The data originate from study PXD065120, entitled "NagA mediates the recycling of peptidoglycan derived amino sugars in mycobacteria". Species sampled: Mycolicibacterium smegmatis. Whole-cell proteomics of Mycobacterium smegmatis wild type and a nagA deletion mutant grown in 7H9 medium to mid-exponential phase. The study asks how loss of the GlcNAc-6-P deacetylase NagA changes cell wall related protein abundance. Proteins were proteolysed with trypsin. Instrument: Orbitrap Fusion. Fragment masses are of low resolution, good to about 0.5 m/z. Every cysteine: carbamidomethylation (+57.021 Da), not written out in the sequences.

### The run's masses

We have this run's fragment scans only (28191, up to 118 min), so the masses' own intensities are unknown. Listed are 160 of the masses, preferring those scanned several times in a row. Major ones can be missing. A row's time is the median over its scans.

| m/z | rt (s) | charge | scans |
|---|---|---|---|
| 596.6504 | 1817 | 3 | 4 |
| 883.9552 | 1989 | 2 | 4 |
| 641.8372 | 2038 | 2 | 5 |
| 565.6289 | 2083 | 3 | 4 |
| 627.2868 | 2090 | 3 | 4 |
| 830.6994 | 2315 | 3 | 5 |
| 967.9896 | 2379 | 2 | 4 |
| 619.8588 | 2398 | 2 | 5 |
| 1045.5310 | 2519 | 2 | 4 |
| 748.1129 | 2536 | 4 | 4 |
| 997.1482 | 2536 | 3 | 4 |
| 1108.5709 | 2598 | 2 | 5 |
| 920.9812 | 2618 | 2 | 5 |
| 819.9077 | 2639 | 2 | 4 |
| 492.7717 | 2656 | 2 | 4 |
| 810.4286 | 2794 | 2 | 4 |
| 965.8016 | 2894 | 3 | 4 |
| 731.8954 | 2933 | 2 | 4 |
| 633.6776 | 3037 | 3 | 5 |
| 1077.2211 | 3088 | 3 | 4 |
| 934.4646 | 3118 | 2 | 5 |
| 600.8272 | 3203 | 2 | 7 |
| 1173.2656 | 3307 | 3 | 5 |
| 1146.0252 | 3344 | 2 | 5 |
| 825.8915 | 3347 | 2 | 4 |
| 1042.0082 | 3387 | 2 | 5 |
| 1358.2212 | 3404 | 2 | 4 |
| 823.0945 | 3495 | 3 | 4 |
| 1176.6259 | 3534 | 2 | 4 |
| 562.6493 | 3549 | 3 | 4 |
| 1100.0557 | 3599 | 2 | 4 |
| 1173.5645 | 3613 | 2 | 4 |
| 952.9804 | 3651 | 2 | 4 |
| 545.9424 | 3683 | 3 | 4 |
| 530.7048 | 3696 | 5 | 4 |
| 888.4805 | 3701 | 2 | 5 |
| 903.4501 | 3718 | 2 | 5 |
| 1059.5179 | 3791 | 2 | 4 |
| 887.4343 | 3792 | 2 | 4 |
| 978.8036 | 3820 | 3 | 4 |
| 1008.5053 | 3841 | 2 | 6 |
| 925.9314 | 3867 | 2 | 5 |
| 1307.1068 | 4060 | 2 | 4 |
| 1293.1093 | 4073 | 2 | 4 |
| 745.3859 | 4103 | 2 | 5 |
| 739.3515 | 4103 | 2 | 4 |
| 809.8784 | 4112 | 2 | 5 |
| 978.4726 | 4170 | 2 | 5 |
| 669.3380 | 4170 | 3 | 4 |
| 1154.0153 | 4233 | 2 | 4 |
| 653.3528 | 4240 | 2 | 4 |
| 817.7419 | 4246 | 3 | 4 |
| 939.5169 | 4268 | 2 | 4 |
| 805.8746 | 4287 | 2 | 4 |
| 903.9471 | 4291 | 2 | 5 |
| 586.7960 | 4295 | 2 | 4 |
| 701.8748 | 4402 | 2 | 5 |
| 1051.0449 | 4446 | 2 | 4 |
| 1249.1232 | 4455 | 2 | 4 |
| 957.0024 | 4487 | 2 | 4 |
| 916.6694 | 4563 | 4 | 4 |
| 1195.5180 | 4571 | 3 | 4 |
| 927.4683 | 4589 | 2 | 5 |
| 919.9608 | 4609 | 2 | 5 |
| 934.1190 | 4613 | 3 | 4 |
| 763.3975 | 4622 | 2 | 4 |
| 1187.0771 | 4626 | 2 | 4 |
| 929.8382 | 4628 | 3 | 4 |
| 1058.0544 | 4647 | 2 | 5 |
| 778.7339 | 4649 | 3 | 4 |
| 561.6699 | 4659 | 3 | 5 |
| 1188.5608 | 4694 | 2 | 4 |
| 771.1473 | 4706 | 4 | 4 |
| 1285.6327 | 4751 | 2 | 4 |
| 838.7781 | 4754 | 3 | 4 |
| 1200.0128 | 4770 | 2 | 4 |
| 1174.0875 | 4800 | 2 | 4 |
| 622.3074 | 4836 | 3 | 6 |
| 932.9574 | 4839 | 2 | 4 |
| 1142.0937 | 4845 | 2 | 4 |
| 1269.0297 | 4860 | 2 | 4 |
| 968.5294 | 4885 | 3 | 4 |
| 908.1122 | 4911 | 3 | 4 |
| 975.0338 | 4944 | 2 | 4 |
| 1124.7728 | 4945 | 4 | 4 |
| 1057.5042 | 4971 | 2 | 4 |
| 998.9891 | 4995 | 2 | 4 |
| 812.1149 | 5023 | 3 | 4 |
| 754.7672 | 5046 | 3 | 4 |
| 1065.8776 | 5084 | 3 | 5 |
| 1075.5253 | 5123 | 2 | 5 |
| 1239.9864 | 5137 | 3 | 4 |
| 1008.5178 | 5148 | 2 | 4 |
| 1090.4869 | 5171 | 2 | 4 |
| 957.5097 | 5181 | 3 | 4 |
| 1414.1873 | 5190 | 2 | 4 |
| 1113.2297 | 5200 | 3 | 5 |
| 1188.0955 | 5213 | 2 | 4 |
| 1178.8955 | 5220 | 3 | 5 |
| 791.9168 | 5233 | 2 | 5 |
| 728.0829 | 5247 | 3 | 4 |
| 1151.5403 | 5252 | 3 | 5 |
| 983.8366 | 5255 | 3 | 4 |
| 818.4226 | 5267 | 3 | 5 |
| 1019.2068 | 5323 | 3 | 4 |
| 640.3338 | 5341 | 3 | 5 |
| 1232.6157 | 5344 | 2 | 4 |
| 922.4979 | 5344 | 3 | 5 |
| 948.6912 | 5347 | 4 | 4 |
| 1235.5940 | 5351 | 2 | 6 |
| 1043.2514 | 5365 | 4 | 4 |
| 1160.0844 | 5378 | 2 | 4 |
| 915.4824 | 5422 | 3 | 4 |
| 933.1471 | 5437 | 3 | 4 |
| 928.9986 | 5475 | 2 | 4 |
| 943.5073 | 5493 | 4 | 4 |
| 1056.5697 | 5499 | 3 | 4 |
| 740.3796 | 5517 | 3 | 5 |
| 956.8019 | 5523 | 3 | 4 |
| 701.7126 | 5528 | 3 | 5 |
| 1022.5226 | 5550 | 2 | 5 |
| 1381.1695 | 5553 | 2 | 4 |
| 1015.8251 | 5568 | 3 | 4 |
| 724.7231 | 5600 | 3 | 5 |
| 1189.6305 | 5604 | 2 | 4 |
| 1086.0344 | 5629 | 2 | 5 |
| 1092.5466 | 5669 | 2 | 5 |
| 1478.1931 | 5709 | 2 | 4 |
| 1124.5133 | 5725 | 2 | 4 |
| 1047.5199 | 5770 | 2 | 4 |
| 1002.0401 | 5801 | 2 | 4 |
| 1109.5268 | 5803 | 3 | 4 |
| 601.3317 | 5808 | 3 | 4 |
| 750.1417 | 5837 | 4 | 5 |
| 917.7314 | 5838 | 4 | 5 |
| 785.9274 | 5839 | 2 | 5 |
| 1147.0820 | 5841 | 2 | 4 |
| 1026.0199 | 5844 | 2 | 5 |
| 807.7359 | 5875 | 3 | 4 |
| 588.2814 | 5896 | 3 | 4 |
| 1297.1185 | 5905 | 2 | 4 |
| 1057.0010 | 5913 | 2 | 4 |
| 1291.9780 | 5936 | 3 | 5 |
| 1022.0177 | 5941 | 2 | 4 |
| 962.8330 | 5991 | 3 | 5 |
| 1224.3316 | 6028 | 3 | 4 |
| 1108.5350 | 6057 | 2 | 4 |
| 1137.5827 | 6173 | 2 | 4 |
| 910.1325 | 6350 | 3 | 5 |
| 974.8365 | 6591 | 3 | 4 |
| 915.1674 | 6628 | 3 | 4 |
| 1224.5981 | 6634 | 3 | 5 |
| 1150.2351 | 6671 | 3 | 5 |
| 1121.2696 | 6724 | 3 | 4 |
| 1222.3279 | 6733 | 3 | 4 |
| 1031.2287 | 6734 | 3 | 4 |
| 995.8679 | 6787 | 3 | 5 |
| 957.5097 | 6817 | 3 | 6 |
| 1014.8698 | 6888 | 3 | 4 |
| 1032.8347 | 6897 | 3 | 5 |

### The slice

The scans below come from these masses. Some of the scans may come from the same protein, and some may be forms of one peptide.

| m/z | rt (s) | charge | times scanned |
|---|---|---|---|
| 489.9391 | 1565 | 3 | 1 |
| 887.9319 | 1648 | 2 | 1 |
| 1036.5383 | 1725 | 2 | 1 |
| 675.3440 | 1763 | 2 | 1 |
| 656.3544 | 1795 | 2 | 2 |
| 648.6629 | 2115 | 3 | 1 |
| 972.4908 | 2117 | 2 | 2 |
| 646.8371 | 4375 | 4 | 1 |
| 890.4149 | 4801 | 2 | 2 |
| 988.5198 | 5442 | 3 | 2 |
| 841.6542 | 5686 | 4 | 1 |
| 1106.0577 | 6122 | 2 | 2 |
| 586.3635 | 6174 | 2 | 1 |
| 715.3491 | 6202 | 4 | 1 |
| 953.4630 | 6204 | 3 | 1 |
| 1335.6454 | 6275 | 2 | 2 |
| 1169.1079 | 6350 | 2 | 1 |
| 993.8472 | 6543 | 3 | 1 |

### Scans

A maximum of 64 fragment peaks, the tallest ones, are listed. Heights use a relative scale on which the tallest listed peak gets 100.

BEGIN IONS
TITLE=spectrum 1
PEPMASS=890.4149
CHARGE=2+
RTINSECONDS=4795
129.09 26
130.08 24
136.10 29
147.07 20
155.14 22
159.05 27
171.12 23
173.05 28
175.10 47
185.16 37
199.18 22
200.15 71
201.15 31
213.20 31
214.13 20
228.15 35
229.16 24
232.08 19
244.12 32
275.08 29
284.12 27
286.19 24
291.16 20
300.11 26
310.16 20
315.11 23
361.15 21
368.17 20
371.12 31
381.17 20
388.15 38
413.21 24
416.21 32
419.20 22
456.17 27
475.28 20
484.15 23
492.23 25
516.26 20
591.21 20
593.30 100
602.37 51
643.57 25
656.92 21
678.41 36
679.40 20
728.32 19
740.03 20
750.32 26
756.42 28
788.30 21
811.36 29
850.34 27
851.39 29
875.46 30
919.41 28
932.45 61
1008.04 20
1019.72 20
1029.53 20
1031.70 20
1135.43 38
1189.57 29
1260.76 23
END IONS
Labelled peaks: 147.07: y1 +K, 381.17: y3 +AY, 593.30: y5 +PD, 756.42: y6 +Y, 919.41: y7 +Y, 1135.43: y9 +TD, 129.09: y1-H2O, 368.17: b5-NH3, 728.32: b8-H2O, 300.11: a4, 310.16: y2 or b4-H2O, 136.10: Imm-Y
Shortlist:
  VNGGGFLTDYYPDAYK (firm, 99%)
Source protein: Formamidase (MSMEI_5190, I7GF71)

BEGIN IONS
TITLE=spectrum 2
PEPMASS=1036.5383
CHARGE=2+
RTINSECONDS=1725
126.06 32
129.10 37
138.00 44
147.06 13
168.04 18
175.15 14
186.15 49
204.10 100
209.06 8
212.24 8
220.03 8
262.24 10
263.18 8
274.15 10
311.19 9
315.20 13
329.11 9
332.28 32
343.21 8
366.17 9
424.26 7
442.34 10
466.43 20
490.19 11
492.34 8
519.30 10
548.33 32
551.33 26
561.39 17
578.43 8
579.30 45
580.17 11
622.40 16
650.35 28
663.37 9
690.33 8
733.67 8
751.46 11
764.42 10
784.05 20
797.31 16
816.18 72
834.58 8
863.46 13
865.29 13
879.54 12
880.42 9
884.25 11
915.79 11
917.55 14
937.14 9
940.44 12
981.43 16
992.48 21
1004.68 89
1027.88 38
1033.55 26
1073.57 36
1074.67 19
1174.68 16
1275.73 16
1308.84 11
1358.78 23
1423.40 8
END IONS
Labelled peaks: 147.06: y1 +K, 332.28: y3 +GK, 548.33: y5 +SE, 663.37: y6 +D, 764.42: y7 +T, 863.46: y8 +V, 1073.57: y10 +PL, 1174.68: y11 +T, 1275.73: y12 +T, 816.18: y15^2 +HAM[Oxidation], 343.21: b4, 442.34: b5 +V, 579.30: b6 +H, 650.35: b7 +A, 797.31: b8 +M[Oxidation], 129.10: y1-H2O, 424.26: b5-H2O, 561.39: b6-H2O, 981.43: b10-H2O, 551.33: a6, 622.40: a7, 315.20: a4 or y3-NH3, 1027.88: prec-H2O^2, 580.17: b6+i, 1074.67: y10+i
Shortlist:
  IGATVHAM[Oxidation]TTPLVTDSEGKK (firm, 99%)
Source protein: Tyrosine--tRNA ligase (tyrS, A0QYR4)

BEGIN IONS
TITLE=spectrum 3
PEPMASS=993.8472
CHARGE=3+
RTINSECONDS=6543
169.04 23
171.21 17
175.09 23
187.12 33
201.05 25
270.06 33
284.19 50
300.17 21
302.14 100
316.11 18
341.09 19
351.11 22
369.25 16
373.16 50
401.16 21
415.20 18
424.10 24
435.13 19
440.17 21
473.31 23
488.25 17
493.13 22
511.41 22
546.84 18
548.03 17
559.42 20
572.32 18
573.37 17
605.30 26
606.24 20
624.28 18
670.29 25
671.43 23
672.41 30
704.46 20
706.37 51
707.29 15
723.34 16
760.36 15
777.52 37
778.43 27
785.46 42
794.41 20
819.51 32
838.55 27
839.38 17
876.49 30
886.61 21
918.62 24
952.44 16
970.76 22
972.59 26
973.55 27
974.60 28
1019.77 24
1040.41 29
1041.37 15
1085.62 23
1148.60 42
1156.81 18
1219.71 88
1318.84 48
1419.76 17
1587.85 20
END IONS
Labelled peaks: 435.13: y4, 605.30: y6 +GL, 706.37: y7 +T, 777.52: y8 +A, 876.49: y9 +V, 970.76: y20^2, 201.05: b2 +EA, 1040.41: b11, 760.36: y8-NH3, 972.59: y10-NH3, 1085.62: y11-NH3, 952.44: b10-NH3, 723.34: b16-H2O^2, 401.16: a5, 707.29: y7+i, 1041.37: b11+i
Shortlist:
  EAGNGQVAELAPGGPDSIVDLLVATGLSNSK (good, 90%)
Source protein: Tyrosine--tRNA ligase (tyrS, A0QYR4)

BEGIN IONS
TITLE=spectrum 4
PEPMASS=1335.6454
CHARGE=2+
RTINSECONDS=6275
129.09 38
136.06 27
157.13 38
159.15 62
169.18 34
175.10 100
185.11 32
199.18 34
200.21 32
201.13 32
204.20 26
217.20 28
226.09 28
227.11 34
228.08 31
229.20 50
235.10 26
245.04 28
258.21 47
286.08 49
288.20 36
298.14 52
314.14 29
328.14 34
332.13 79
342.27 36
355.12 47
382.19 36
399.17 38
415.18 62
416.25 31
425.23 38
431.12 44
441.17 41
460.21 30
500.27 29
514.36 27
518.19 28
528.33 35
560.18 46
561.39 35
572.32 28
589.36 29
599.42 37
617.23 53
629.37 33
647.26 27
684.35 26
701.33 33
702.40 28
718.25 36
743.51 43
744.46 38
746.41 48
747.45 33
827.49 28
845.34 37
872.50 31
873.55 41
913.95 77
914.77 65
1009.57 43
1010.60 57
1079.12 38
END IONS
Labelled peaks: 175.10: y1 +R, 500.27: y4 +LVL, 743.51: y6 +GW, 872.50: y7 +E, 1009.57: y8 +H, 229.20: b2 +VE, 431.12: b4 +SD, 560.18: b5 +E, 746.41: b6 +W, 845.34: b7 +V, 157.13: y1-H2O, 298.14: b3-H2O, 827.49: b7-H2O, 288.20: y2 or a3, 159.15: Imm-W
Shortlist:
  VESDEWVPQESDFLHEGWLVLR (firm, 99%)
Source protein: Tyrosine--tRNA ligase (tyrS, A0QYR4)

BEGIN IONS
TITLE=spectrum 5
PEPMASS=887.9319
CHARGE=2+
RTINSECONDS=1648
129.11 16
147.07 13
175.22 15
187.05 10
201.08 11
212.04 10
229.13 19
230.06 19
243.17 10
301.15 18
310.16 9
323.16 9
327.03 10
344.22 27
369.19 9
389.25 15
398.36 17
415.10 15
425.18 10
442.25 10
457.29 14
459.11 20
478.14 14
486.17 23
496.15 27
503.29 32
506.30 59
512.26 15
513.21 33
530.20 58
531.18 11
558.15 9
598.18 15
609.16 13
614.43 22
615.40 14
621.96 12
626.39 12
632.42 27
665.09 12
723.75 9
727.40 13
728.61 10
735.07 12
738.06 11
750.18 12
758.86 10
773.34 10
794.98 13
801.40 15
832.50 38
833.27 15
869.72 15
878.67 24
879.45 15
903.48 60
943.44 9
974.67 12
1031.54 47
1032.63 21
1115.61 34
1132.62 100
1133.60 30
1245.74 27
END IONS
Labelled peaks: 147.07: y1 +K, 389.25: y3 +NK, 503.29: y4 +N, 632.42: y5 +E, 832.50: y7 +SL, 903.48: y8 +A, 974.67: y9 +A, 1031.54: y10 +G, 1132.62: y11 +T, 1245.74: y12 +I, 738.06: y14^2 +ND, 794.98: y15^2 +N, 187.05: b2 +AD, 301.15: b3 +N, 415.10: b4 +N, 530.20: b5 +D, 801.40: b8 +ITG, 943.44: b10 +AA, 129.11: y1-H2O, 512.26: b5-H2O, 513.21: b5-NH3, 773.34: a8, 614.43: y5-H2O or y12-H2O^2, 727.40: b7-NH3 or y6-H2O, 531.18: b5+i, 1032.63: y10+i, 1133.60: y11+i
Shortlist:
  ADNNDITGAASLENNKK (firm, 99%)
Source protein: Glutamate binding protein (MSMEG_2727, A0QVX3)

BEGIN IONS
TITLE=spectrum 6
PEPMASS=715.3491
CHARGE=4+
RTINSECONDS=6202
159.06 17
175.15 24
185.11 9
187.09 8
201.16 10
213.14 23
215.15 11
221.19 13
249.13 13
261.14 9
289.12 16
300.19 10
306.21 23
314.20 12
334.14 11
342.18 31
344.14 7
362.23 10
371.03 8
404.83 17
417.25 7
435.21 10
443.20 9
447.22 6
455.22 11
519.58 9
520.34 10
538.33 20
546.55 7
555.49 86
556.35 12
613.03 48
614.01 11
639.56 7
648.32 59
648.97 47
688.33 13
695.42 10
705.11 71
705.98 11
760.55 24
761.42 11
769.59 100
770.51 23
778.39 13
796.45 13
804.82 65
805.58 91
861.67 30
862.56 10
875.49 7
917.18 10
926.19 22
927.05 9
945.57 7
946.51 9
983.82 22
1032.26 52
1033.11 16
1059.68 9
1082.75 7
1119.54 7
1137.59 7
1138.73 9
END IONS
Labelled peaks: 175.15: y1 +R, 221.19: y3^2 +HE, 538.33: y4 +P, 404.83: y6^2 +NR, 555.49: y9^2 +ATE, 613.03: y10^2 +D, 648.32: y11^2 +A, 705.11: y12^2 +L, 769.59: y13^2 +E, 804.82: y14^2 +A, 861.67: y15^2 +L, 926.19: y16^2 +E, 983.82: y17^2 +D, 1032.26: y18^2 +P, 1082.75: y19^2 +T, 334.14: b2 +WF, 435.21: b3 +T, 695.42: b5 +FL, 796.45: b6 +T, 447.22: b7^2 +P, 1137.59: b9 +DE, 760.55: y13-H2O^2, 417.25: b3-H2O, 778.39: b6-H2O, 1119.54: b9-H2O, 306.21: a2, 159.06: Imm-W
Shortlist:
  WFTFLTPDELAELADATENRPHER (firm, 99%)
Source protein: Tyrosine--tRNA ligase (tyrS, A0QYR4)

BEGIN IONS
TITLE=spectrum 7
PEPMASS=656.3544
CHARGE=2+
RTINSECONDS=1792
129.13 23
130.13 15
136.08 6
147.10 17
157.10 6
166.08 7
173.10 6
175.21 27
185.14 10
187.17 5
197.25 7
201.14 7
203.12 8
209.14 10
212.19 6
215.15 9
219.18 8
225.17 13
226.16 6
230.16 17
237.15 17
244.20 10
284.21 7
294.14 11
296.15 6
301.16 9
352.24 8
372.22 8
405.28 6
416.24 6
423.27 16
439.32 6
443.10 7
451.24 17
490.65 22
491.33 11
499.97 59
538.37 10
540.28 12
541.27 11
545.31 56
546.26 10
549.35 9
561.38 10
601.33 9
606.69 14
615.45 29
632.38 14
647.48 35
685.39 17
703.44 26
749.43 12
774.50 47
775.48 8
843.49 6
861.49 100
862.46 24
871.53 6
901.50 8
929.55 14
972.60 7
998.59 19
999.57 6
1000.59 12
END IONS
Labelled peaks: 175.21: y1 +R, 561.38: y5, 632.38: y6 +A, 703.44: y7 +A, 352.24: y7^2, 774.50: y8 +A, 861.49: y9 +S, 998.59: y10 +H, 499.97: y10^2, 549.35: y11^2 +V, 215.15: b2 +VD, 451.24: b4 +VH, 538.37: b5 +S, 157.10: y1-H2O, 685.39: y7-H2O, 843.49: y9-H2O, 197.25: b2-H2O, 296.15: b3-H2O, 187.17: a2, 423.27: a4, 647.48: prec-H2O^2, 775.48: y8+i, 862.46: y9+i, 999.57: y10+i
Shortlist:
  VDVHSAAATTALR (firm, 99%)
Source protein: Amidohydrolase 3 (MSMEI_3771, I7GCB4)

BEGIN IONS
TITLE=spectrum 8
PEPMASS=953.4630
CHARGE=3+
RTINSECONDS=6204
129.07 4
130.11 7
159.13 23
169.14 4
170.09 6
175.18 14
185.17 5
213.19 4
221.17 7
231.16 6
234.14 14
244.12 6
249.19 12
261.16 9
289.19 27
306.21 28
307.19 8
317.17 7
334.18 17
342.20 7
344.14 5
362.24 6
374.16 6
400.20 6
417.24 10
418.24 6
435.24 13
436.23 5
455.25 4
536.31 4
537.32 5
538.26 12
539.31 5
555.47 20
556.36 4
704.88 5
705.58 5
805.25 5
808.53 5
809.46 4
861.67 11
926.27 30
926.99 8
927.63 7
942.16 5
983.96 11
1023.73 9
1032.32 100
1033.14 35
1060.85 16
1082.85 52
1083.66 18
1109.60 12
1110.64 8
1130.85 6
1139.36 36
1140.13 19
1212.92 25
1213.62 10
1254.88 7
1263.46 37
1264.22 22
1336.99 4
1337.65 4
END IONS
The same neutral mass as scan 6, in a different charge state and at about the same time. Shared peaks include that scan's y3^2, y4, y9^2, y12^2, y15^2, y16^2, y17^2 and y18^2.
Labelled peaks: 175.18: y1 +R, 221.17: y3^2 +HE, 538.26: y4 +P, 808.53: y6 +NR, 1109.60: y9 +ATE, 555.47: y9^2, 704.88: y12^2 +LAD, 861.67: y15^2 +LAE, 926.27: y16^2 +E, 983.96: y17^2 +D, 1032.32: y18^2 +P, 1139.36: y20^2 +LT, 1212.92: y21^2 +F, 1263.46: y22^2 +T, 334.18: b2 +WF, 435.24: b3 +T, 417.24: b3-H2O, 306.21: a2, 1082.85: y19^2 or b19^2, 159.13: Imm-W, 436.23: b3+i, 539.31: y4+i, 1110.64: y9+i
Shortlist:
  WFTFLTPDELAELADATENRPHER (firm, 99%)
Source protein: Tyrosine--tRNA ligase (tyrS, A0QYR4)

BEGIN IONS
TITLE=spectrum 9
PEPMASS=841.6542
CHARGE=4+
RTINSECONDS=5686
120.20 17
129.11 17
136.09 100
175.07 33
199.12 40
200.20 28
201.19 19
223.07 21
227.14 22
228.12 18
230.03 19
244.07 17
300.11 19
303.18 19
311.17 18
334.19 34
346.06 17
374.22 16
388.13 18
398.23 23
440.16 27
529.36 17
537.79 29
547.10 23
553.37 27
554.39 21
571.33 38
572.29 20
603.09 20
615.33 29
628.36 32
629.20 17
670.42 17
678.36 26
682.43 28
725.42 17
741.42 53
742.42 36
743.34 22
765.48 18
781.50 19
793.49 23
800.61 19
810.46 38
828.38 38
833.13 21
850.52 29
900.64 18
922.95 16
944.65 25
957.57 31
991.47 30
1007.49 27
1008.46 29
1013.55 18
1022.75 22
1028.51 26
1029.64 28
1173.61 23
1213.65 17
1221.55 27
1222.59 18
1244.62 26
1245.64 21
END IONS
Labelled peaks: 175.07: y1 +R, 303.18: y2 +Q, 440.16: y3 +H, 553.37: y4 +L, 682.43: y5 +E, 781.50: y6 +V, 944.65: y7 +Y, 1173.61: y9 +ND, 1244.62: y10 +A, 571.33: b5, 628.36: b6 +G, 741.42: b7 +I, 828.38: b8 +S, 991.47: b9 +Y, 1221.55: b11 +TE, 129.11: a1, 120.20: Imm-F, 136.09: Imm-Y, 629.20: b6+i, 1222.59: b11+i, 1245.64: y10+i
Shortlist:
  RLEGDGISYTEFSYM[Oxidation]LLQANDYVELHQR (firm, 99%)
Source protein: Tyrosine--tRNA ligase (tyrS, A0QYR4)

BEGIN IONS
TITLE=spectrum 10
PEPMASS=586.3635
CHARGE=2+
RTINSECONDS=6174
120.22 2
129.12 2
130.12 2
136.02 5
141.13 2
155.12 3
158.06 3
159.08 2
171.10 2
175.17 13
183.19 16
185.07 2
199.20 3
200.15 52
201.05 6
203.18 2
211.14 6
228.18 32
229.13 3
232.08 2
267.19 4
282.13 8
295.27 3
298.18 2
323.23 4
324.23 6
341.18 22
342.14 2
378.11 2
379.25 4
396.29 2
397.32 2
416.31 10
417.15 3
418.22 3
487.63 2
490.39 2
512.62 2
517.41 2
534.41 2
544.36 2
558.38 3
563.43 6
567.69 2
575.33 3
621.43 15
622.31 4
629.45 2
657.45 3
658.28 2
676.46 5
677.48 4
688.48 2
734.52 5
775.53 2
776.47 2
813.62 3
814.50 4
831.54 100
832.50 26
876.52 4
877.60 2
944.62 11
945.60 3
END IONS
Labelled peaks: 175.17: y1 +R, 621.43: y5, 734.52: y6 +I, 831.54: y7 +P, 416.31: y7^2, 944.62: y8 +I, 228.18: b2 +NL, 341.18: b3 +I, 158.06: y1-NH3, 418.22: y3-NH3, 517.41: y4-NH3, 813.62: y7-H2O, 814.50: y7-NH3, 211.14: b2-NH3, 323.23: b3-H2O, 324.23: b3-NH3, 200.15: a2, 120.22: Imm-F, 622.31: y5+i, 832.50: y7+i, 945.60: y8+i
Shortlist:
  NLIPISVFLR (firm, 99%)
Source protein: Rv3651-like N-terminal domain-containing protein (MSMEI_6005, I7GA71)

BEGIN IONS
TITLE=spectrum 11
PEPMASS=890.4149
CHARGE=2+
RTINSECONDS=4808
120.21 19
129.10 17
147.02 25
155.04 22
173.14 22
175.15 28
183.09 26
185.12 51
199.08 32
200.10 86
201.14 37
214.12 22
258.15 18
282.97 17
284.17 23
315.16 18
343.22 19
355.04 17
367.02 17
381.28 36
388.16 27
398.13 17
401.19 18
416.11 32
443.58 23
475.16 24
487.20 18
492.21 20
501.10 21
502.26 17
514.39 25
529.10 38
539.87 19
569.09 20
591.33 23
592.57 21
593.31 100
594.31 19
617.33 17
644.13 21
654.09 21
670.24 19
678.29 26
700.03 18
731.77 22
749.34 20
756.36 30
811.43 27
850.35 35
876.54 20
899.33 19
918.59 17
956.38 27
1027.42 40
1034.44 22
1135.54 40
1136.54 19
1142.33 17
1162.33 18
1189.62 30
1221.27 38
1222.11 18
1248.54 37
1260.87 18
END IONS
Same precursor as scan 1 and at about the same time. Recurring here: scan 1's y1, y3, y5, y6 and y9.
Labelled peaks: 147.02: y1 +K, 381.28: y3 +AY, 593.31: y5 +PD, 756.36: y6 +Y, 1034.44: y8 +DY, 1135.54: y9 +T, 1248.54: y10 +L, 214.12: b2 +VN, 129.10: y1-H2O, 617.33: a7, 120.21: Imm-F, 594.31: y5+i, 1136.54: y9+i
Shortlist:
  VNGGGFLTDYYPDAYK (firm, 99%)
Source protein: Formamidase (MSMEI_5190, I7GF71)

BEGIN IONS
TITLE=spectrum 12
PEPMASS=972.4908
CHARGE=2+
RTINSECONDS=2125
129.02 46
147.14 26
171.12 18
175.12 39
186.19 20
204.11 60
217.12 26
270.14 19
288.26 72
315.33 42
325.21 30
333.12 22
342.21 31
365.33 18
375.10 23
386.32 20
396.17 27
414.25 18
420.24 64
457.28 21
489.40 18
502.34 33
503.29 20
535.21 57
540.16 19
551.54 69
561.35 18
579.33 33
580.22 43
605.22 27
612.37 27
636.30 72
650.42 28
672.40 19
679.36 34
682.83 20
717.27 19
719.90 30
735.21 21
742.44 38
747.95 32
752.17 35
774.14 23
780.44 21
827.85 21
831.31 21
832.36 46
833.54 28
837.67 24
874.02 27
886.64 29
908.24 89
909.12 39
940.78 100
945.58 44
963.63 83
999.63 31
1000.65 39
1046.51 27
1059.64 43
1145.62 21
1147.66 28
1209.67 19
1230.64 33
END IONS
Relative to scan 2, this peptide measures about 128.09 Da lighter. The peaks in common include scan 2's b6, b7 and y1. Shifted by that mass: that scan's y3 to 204.11 (y2 here), y5 to 420.24 (y4 here), y6 to 535.21 (y5 here), y7 to 636.30 (y6 here), y10 to 945.58 (y9 here).
Labelled peaks: 147.14: y1 +K, 204.11: y2 +G, 333.12: y3 +E, 420.24: y4 +S, 535.21: y5 +D, 636.30: y6 +T, 945.58: y9 +PLV, 1046.51: y10 +T, 1147.66: y11 +T, 752.17: y14^2 +HAM[Oxidation], 171.12: b2 +IG, 579.33: b6, 650.42: b7 +A, 999.63: b10 +M[Oxidation]TT, 1209.67: b12 +PL, 129.02: y1-H2O, 186.19: y2-H2O, 717.27: y7-H2O, 325.21: b4-H2O, 561.35: b6-H2O, 414.25: a5, 963.63: prec-H2O^2
Shortlist:
  IGATVHAM[Oxidation]TTPLVTDSEGK (firm, 99%)
Source protein: Tyrosine--tRNA ligase (tyrS, A0QYR4)

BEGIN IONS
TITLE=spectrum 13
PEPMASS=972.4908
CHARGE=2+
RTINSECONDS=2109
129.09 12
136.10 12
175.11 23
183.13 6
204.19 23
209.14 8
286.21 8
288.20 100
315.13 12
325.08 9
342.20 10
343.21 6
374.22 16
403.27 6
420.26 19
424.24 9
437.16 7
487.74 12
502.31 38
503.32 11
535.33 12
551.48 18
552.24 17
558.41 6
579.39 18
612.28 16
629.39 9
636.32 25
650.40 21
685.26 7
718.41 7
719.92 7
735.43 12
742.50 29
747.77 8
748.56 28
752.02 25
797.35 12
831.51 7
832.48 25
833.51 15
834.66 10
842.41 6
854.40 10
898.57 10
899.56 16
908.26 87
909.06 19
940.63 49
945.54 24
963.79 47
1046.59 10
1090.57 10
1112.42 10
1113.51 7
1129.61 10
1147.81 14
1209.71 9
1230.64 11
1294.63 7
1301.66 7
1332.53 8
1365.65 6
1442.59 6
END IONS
Same precursor as scan 12 and at about the same time. Recurring here: scan 12's b12, y2, y4, y5, y6, y9, y10 and y14^2.
Labelled peaks: 204.19: y2 +GK, 420.26: y4 +SE, 535.33: y5 +D, 636.32: y6 +T, 735.43: y7 +V, 945.54: y9 +PL, 1046.59: y10 +T, 1294.63: y12 +M[Oxidation]T, 1365.65: y13 +A, 752.02: y14^2 +H, 343.21: b4, 579.39: b6 +VH, 650.40: b7 +A, 797.35: b8 +M[Oxidation], 898.57: b9 +T, 1209.71: b12 +TPL, 899.56: b18^2, 129.09: y1-H2O, 403.27: y4-NH3, 718.41: y7-NH3, 831.51: y8-NH3, 1129.61: y11-H2O, 424.24: b5-H2O, 315.13: y3-H2O or a4, 963.79: prec-H2O^2
Shortlist:
  IGATVHAM[Oxidation]TTPLVTDSEGK (firm, 98%)
Source protein: Tyrosine--tRNA ligase (tyrS, A0QYR4)

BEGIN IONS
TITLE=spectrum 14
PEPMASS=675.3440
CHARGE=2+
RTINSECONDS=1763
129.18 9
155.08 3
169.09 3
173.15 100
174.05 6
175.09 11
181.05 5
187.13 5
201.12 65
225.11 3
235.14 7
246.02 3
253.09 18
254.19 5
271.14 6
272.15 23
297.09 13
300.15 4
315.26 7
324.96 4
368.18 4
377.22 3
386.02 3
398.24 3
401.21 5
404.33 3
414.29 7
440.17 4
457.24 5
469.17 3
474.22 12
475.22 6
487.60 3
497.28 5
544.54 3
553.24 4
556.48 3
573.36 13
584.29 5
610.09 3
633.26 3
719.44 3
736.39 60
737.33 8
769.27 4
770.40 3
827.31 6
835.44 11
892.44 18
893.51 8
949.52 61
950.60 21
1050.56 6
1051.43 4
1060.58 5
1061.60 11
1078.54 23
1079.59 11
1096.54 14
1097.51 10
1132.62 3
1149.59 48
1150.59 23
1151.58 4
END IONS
Labelled peaks: 175.09: y1 +R, 246.02: y2 +A, 474.22: y4 +NN, 573.36: y5 +V, 736.39: y6 +Y, 835.44: y7 +V, 892.44: y8 +G, 949.52: y9 +G, 1078.54: y10 +E, 1149.59: y11 +A, 201.12: b2 +TV, 272.15: b3 +A, 401.21: b4 +E, 457.24: y4-NH3, 719.44: y6-NH3, 1060.58: y10-H2O, 1132.62: y11-NH3, 440.17: b5-H2O, 497.28: b6-H2O, 173.15: a2, 737.33: y6+i, 893.51: y8+i, 950.60: y9+i, 1079.59: y10+i, 1150.59: y11+i
Shortlist:
  TVAEGGVYVNNAR (firm, 99%)
Source protein: Tyrosine--tRNA ligase (tyrS, A0QYR4)

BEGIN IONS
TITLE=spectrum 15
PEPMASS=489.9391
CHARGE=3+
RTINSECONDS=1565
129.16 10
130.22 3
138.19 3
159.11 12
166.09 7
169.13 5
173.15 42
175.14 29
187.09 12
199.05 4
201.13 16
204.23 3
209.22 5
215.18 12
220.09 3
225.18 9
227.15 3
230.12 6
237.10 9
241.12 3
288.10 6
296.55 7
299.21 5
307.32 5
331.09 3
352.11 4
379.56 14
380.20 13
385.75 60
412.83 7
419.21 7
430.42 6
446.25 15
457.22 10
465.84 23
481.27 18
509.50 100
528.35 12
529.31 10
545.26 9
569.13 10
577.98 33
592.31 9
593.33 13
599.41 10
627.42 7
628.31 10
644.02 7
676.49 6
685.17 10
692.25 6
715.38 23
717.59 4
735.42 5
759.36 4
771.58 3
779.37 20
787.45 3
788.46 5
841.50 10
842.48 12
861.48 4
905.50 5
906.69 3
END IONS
Relative to scan 7, the neutral mass is about 156.10 Da heavier. Recurring here: that scan's b2 and y1. Moved by the same mass, divided by the ion's charge: that scan's y5 to 717.59 (y6 here), y6 to 788.46 (y7 here), y7^2 to 430.42 (y8^2 here), y10^2 to 577.98 (y11^2 here), y11^2 to 627.42 (y12^2 here).
Labelled peaks: 175.14: y1 +R, 331.09: y2 +R, 717.59: y6, 788.46: y7 +A, 430.42: y8^2 +A, 465.84: y9^2 +A, 509.50: y10^2 +S, 577.98: y11^2 +H, 385.75: y11^3, 627.42: y12^2 +V, 685.17: y13^2 +D, 215.18: b2 +VD, 599.41: y5-NH3, 842.48: y8-NH3, 187.09: a2
Shortlist:
  VDVHSAAATTALRR (firm, 99%)
Source protein: Amidohydrolase 3 (MSMEI_3771, I7GCB4)

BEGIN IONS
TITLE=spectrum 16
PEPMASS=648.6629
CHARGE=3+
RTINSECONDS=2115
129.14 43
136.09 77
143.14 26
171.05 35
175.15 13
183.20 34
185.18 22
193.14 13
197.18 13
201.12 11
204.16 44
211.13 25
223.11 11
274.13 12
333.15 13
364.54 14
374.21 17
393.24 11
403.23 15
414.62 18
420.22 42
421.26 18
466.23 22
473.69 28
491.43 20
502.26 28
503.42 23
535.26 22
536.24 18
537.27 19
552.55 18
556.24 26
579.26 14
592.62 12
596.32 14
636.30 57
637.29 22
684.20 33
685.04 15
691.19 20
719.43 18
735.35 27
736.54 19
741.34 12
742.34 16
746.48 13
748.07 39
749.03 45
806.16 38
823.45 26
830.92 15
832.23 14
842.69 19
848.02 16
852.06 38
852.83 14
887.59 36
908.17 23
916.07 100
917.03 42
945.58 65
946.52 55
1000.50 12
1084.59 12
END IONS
Same neutral mass as scan 12, in a different charge state and at about the same time. Shared peaks include scan 12's b2, b6, y2, y3, y4, y5, y6 and y9.
Labelled peaks: 204.16: y2 +GK, 333.15: y3 +E, 420.22: y4 +S, 535.26: y5 +D, 636.30: y6 +T, 735.35: y7 +V, 945.58: y9 +PL, 852.06: y16^2, 887.59: y17^2 +A, 916.07: y18^2 +G, 171.05: b2 +IG, 579.26: b6, 129.14: y1-H2O, 403.23: y4-NH3, 491.43: b10-H2O^2, 596.32: b12-H2O^2, 143.14: a2, 637.29: y6+i
Shortlist:
  IGATVHAM[Oxidation]TTPLVTDSEGK (firm, 99%)
Source protein: Tyrosine--tRNA ligase (tyrS, A0QYR4)

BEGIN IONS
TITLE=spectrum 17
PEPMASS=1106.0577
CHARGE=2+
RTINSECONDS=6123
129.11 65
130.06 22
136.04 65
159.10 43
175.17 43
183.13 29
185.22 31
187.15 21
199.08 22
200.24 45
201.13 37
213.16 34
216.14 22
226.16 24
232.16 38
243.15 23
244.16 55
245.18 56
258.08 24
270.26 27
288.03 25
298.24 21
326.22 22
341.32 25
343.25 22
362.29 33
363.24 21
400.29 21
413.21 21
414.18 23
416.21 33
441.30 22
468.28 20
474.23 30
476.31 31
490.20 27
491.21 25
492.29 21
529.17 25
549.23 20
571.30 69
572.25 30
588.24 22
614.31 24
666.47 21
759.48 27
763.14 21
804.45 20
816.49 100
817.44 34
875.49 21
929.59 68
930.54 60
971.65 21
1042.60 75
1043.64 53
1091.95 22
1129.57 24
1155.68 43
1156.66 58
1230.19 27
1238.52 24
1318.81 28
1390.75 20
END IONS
Labelled peaks: 175.17: y1 +R, 232.16: y2 +G, 474.23: y4 +IE, 571.30: y5 +P, 816.49: y8 +GTS, 929.59: y9 +L, 1042.60: y10 +I, 1155.68: y11 +L, 1318.81: y12 +Y, 244.16: b2 +WG, 343.25: y3-H2O, 226.16: b2-H2O, 490.20: b4-H2O, 804.45: b7-H2O, 875.49: b8-H2O, 216.14: a2, 759.48: y7 or y14^2, 136.04: Imm-Y, 572.25: y5+i, 817.44: y8+i, 1043.64: y10+i
Shortlist:
  WGYTGEQAYLILGTSPIEGR (firm, 99%)
Source protein: Formamidase (MSMEI_5190, I7GF71)

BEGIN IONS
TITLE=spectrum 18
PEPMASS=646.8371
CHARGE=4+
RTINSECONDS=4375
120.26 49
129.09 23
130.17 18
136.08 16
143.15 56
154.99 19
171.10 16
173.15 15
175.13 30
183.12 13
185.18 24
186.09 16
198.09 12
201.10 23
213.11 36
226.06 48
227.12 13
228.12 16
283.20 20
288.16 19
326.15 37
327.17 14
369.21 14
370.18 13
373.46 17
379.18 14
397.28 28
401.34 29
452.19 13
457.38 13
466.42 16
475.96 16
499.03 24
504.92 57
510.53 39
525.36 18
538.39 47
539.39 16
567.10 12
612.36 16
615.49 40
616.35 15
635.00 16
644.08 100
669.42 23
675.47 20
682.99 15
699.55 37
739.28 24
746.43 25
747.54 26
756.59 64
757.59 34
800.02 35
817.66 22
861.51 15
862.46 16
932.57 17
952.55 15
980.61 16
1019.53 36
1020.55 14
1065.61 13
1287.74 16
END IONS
Labelled peaks: 175.13: y1 +R, 288.16: y2 +I, 401.34: y3 +L, 538.39: y4 +H, 675.47: y5 +H, 746.43: y6 +A, 861.51: y7 +D, 932.57: y8 +A, 1019.53: y9 +S, 510.53: y9^2, 615.49: y11^2 +PL, 644.08: y12^2 +G, 756.59: y14^2 +PQ, 504.92: y14^3, 800.02: y15^2 +S, 171.10: b2 +AV, 862.46: b19^2, 747.54: y14-H2O^2, 669.42: b15-H2O^2, 143.15: a2, 120.26: Imm-F, 539.39: y4+i, 1020.55: y9+i
Shortlist:
  AVPDLAGASGFSPQGPLSADAHHLIR (firm, 99%)
Source protein: Amidohydrolase 3 (MSMEI_3771, I7GCB4)

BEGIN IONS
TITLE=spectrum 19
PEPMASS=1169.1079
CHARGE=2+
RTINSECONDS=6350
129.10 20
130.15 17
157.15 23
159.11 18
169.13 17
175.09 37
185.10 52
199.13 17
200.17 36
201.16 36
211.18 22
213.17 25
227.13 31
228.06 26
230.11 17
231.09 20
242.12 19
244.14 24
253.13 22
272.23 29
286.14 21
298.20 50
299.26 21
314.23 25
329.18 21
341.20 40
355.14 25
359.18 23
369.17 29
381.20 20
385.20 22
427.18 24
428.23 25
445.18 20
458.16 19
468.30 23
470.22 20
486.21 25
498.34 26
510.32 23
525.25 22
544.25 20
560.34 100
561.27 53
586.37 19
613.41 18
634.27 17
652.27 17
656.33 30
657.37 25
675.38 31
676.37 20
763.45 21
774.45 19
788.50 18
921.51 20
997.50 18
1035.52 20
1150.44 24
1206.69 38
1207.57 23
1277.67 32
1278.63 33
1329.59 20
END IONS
Labelled peaks: 175.09: y1 +R, 560.34: y6, 675.38: y7 +D, 774.45: y8 +V, 921.51: y9 +F, 1206.69: y12 +GDL, 1277.67: y13 +A, 185.10: b2 +AL, 298.20: b3 +I, 369.17: b4 +A, 498.34: b5 +E, 656.33: b7 +TG, 244.14: y2-H2O, 470.22: a5, 157.15: a2 or y1-H2O, 1207.57: y12+i
Shortlist:
  ALIAETGAYGLAGDLFVDGALGSR (firm, 99%)
Source protein: Amidohydrolase 3 (MSMEI_3771, I7GCB4)

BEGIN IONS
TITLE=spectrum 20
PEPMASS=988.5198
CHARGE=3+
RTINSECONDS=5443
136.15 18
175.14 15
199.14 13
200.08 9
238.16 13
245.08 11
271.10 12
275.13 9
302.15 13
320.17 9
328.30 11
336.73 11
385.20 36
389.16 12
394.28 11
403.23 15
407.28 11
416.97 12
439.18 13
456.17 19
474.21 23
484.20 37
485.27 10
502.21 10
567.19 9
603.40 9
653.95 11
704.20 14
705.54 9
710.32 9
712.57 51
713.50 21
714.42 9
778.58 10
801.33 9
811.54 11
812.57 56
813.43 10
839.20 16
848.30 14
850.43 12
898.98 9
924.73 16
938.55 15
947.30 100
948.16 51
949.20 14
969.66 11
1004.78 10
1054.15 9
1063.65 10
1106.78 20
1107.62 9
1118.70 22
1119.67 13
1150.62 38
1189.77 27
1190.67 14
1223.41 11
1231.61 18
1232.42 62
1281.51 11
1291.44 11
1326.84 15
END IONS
Labelled peaks: 175.14: y1 +R, 389.16: y3 +TL, 712.57: y6 +PLL, 811.54: y7 +V, 924.73: y8 +L, 1118.70: y10 +GH, 1189.77: y11 +A, 1326.84: y12 +H, 812.57: y15^2 +PSL, 848.30: y16^2 +A, 947.30: y18^2 +PT, 1004.78: y19^2 +D, 1106.78: y21^2 +GF, 1150.62: y22^2 +S, 1281.51: y24^2 +VY, 302.15: b3 +GPM[Oxidation], 403.23: b4 +T, 502.21: b5 +V, 839.20: y16-H2O^2, 385.20: b4-H2O, 484.20: b5-H2O, 710.32: b14-H2O^2, 1231.61: b24^2 or y23^2, 136.15: Imm-Y, 485.27: b5-H2O+i, 713.50: y6+i, 1119.67: y10+i, 1190.67: y11+i
Shortlist:
  GPM[Oxidation]TVYSGFDPTAPSLHAGHLVPLLTLR (firm, 99%)
Source protein: Tyrosine--tRNA ligase (tyrS, A0QYR4)

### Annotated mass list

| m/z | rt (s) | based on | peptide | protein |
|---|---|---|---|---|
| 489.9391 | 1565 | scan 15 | VDVHSAAATTALRR | Amidohydrolase 3 (I7GCB4) |
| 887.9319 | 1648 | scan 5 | ADNNDITGAASLENNKK | Glutamate binding protein (A0QVX3) |
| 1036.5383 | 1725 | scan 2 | IGATVHAM[Oxidation]TTPLVTDSEGKK | tyrS |
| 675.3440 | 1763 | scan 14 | TVAEGGVYVNNAR | tyrS |
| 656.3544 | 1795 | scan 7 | VDVHSAAATTALR | Amidohydrolase 3 (I7GCB4) |
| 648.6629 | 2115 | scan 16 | IGATVHAM[Oxidation]TTPLVTDSEGK | tyrS |
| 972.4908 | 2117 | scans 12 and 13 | IGATVHAM[Oxidation]TTPLVTDSEGK | tyrS |
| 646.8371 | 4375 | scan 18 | AVPDLAGASGFSPQGPLSADAHHLIR | Amidohydrolase 3 (I7GCB4) |
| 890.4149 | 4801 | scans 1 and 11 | VNGGGFLTDYYPDAYK | Formamidase (I7GF71) |
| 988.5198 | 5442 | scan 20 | GPM[Oxidation]TVYSGFDPTAPSLHAGHLVPLLTLR | tyrS |
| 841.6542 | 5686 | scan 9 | RLEGDGISYTEFSYM[Oxidation]LLQANDYVELHQR | tyrS |
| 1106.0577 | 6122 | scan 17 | WGYTGEQAYLILGTSPIEGR | Formamidase (I7GF71) |
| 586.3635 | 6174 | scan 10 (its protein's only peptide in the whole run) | NLIPISVFLR | Rv3651-like N-terminal domain-containing protein (I7GA71) (rests on one peptide) |
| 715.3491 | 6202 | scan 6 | WFTFLTPDELAELADATENRPHER | tyrS |
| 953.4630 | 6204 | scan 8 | WFTFLTPDELAELADATENRPHER | tyrS |
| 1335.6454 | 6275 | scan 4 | VESDEWVPQESDFLHEGWLVLR | tyrS |
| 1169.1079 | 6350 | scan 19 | ALIAETGAYGLAGDLFVDGALGSR | Amidohydrolase 3 (I7GCB4) |
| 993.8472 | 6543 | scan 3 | EAGNGQVAELAPGGPDSIVDLLVATGLSNSK | tyrS |

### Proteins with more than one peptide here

- Scans 1, 11 and 17: 2 peptides of Formamidase (MSMEI_5190, I7GF71). These scans cover residues 119-134 and 352-371 of its 415 residues.
- Scans 2, 3, 4, 6, 8, 9, 12, 13, 14, 16 and 20: 8 peptides of Tyrosine--tRNA ligase (tyrS, A0QYR4). These scans cover residues 38-65, 165-192, 219-238, 278-301, 351-381 and 387-421 of its 440 residues.
- Scans 7, 15, 18 and 19: 4 peptides of Amidohydrolase 3 (MSMEI_3771, I7GCB4). These scans cover residues 137-176 and 249-272 of its 530 residues.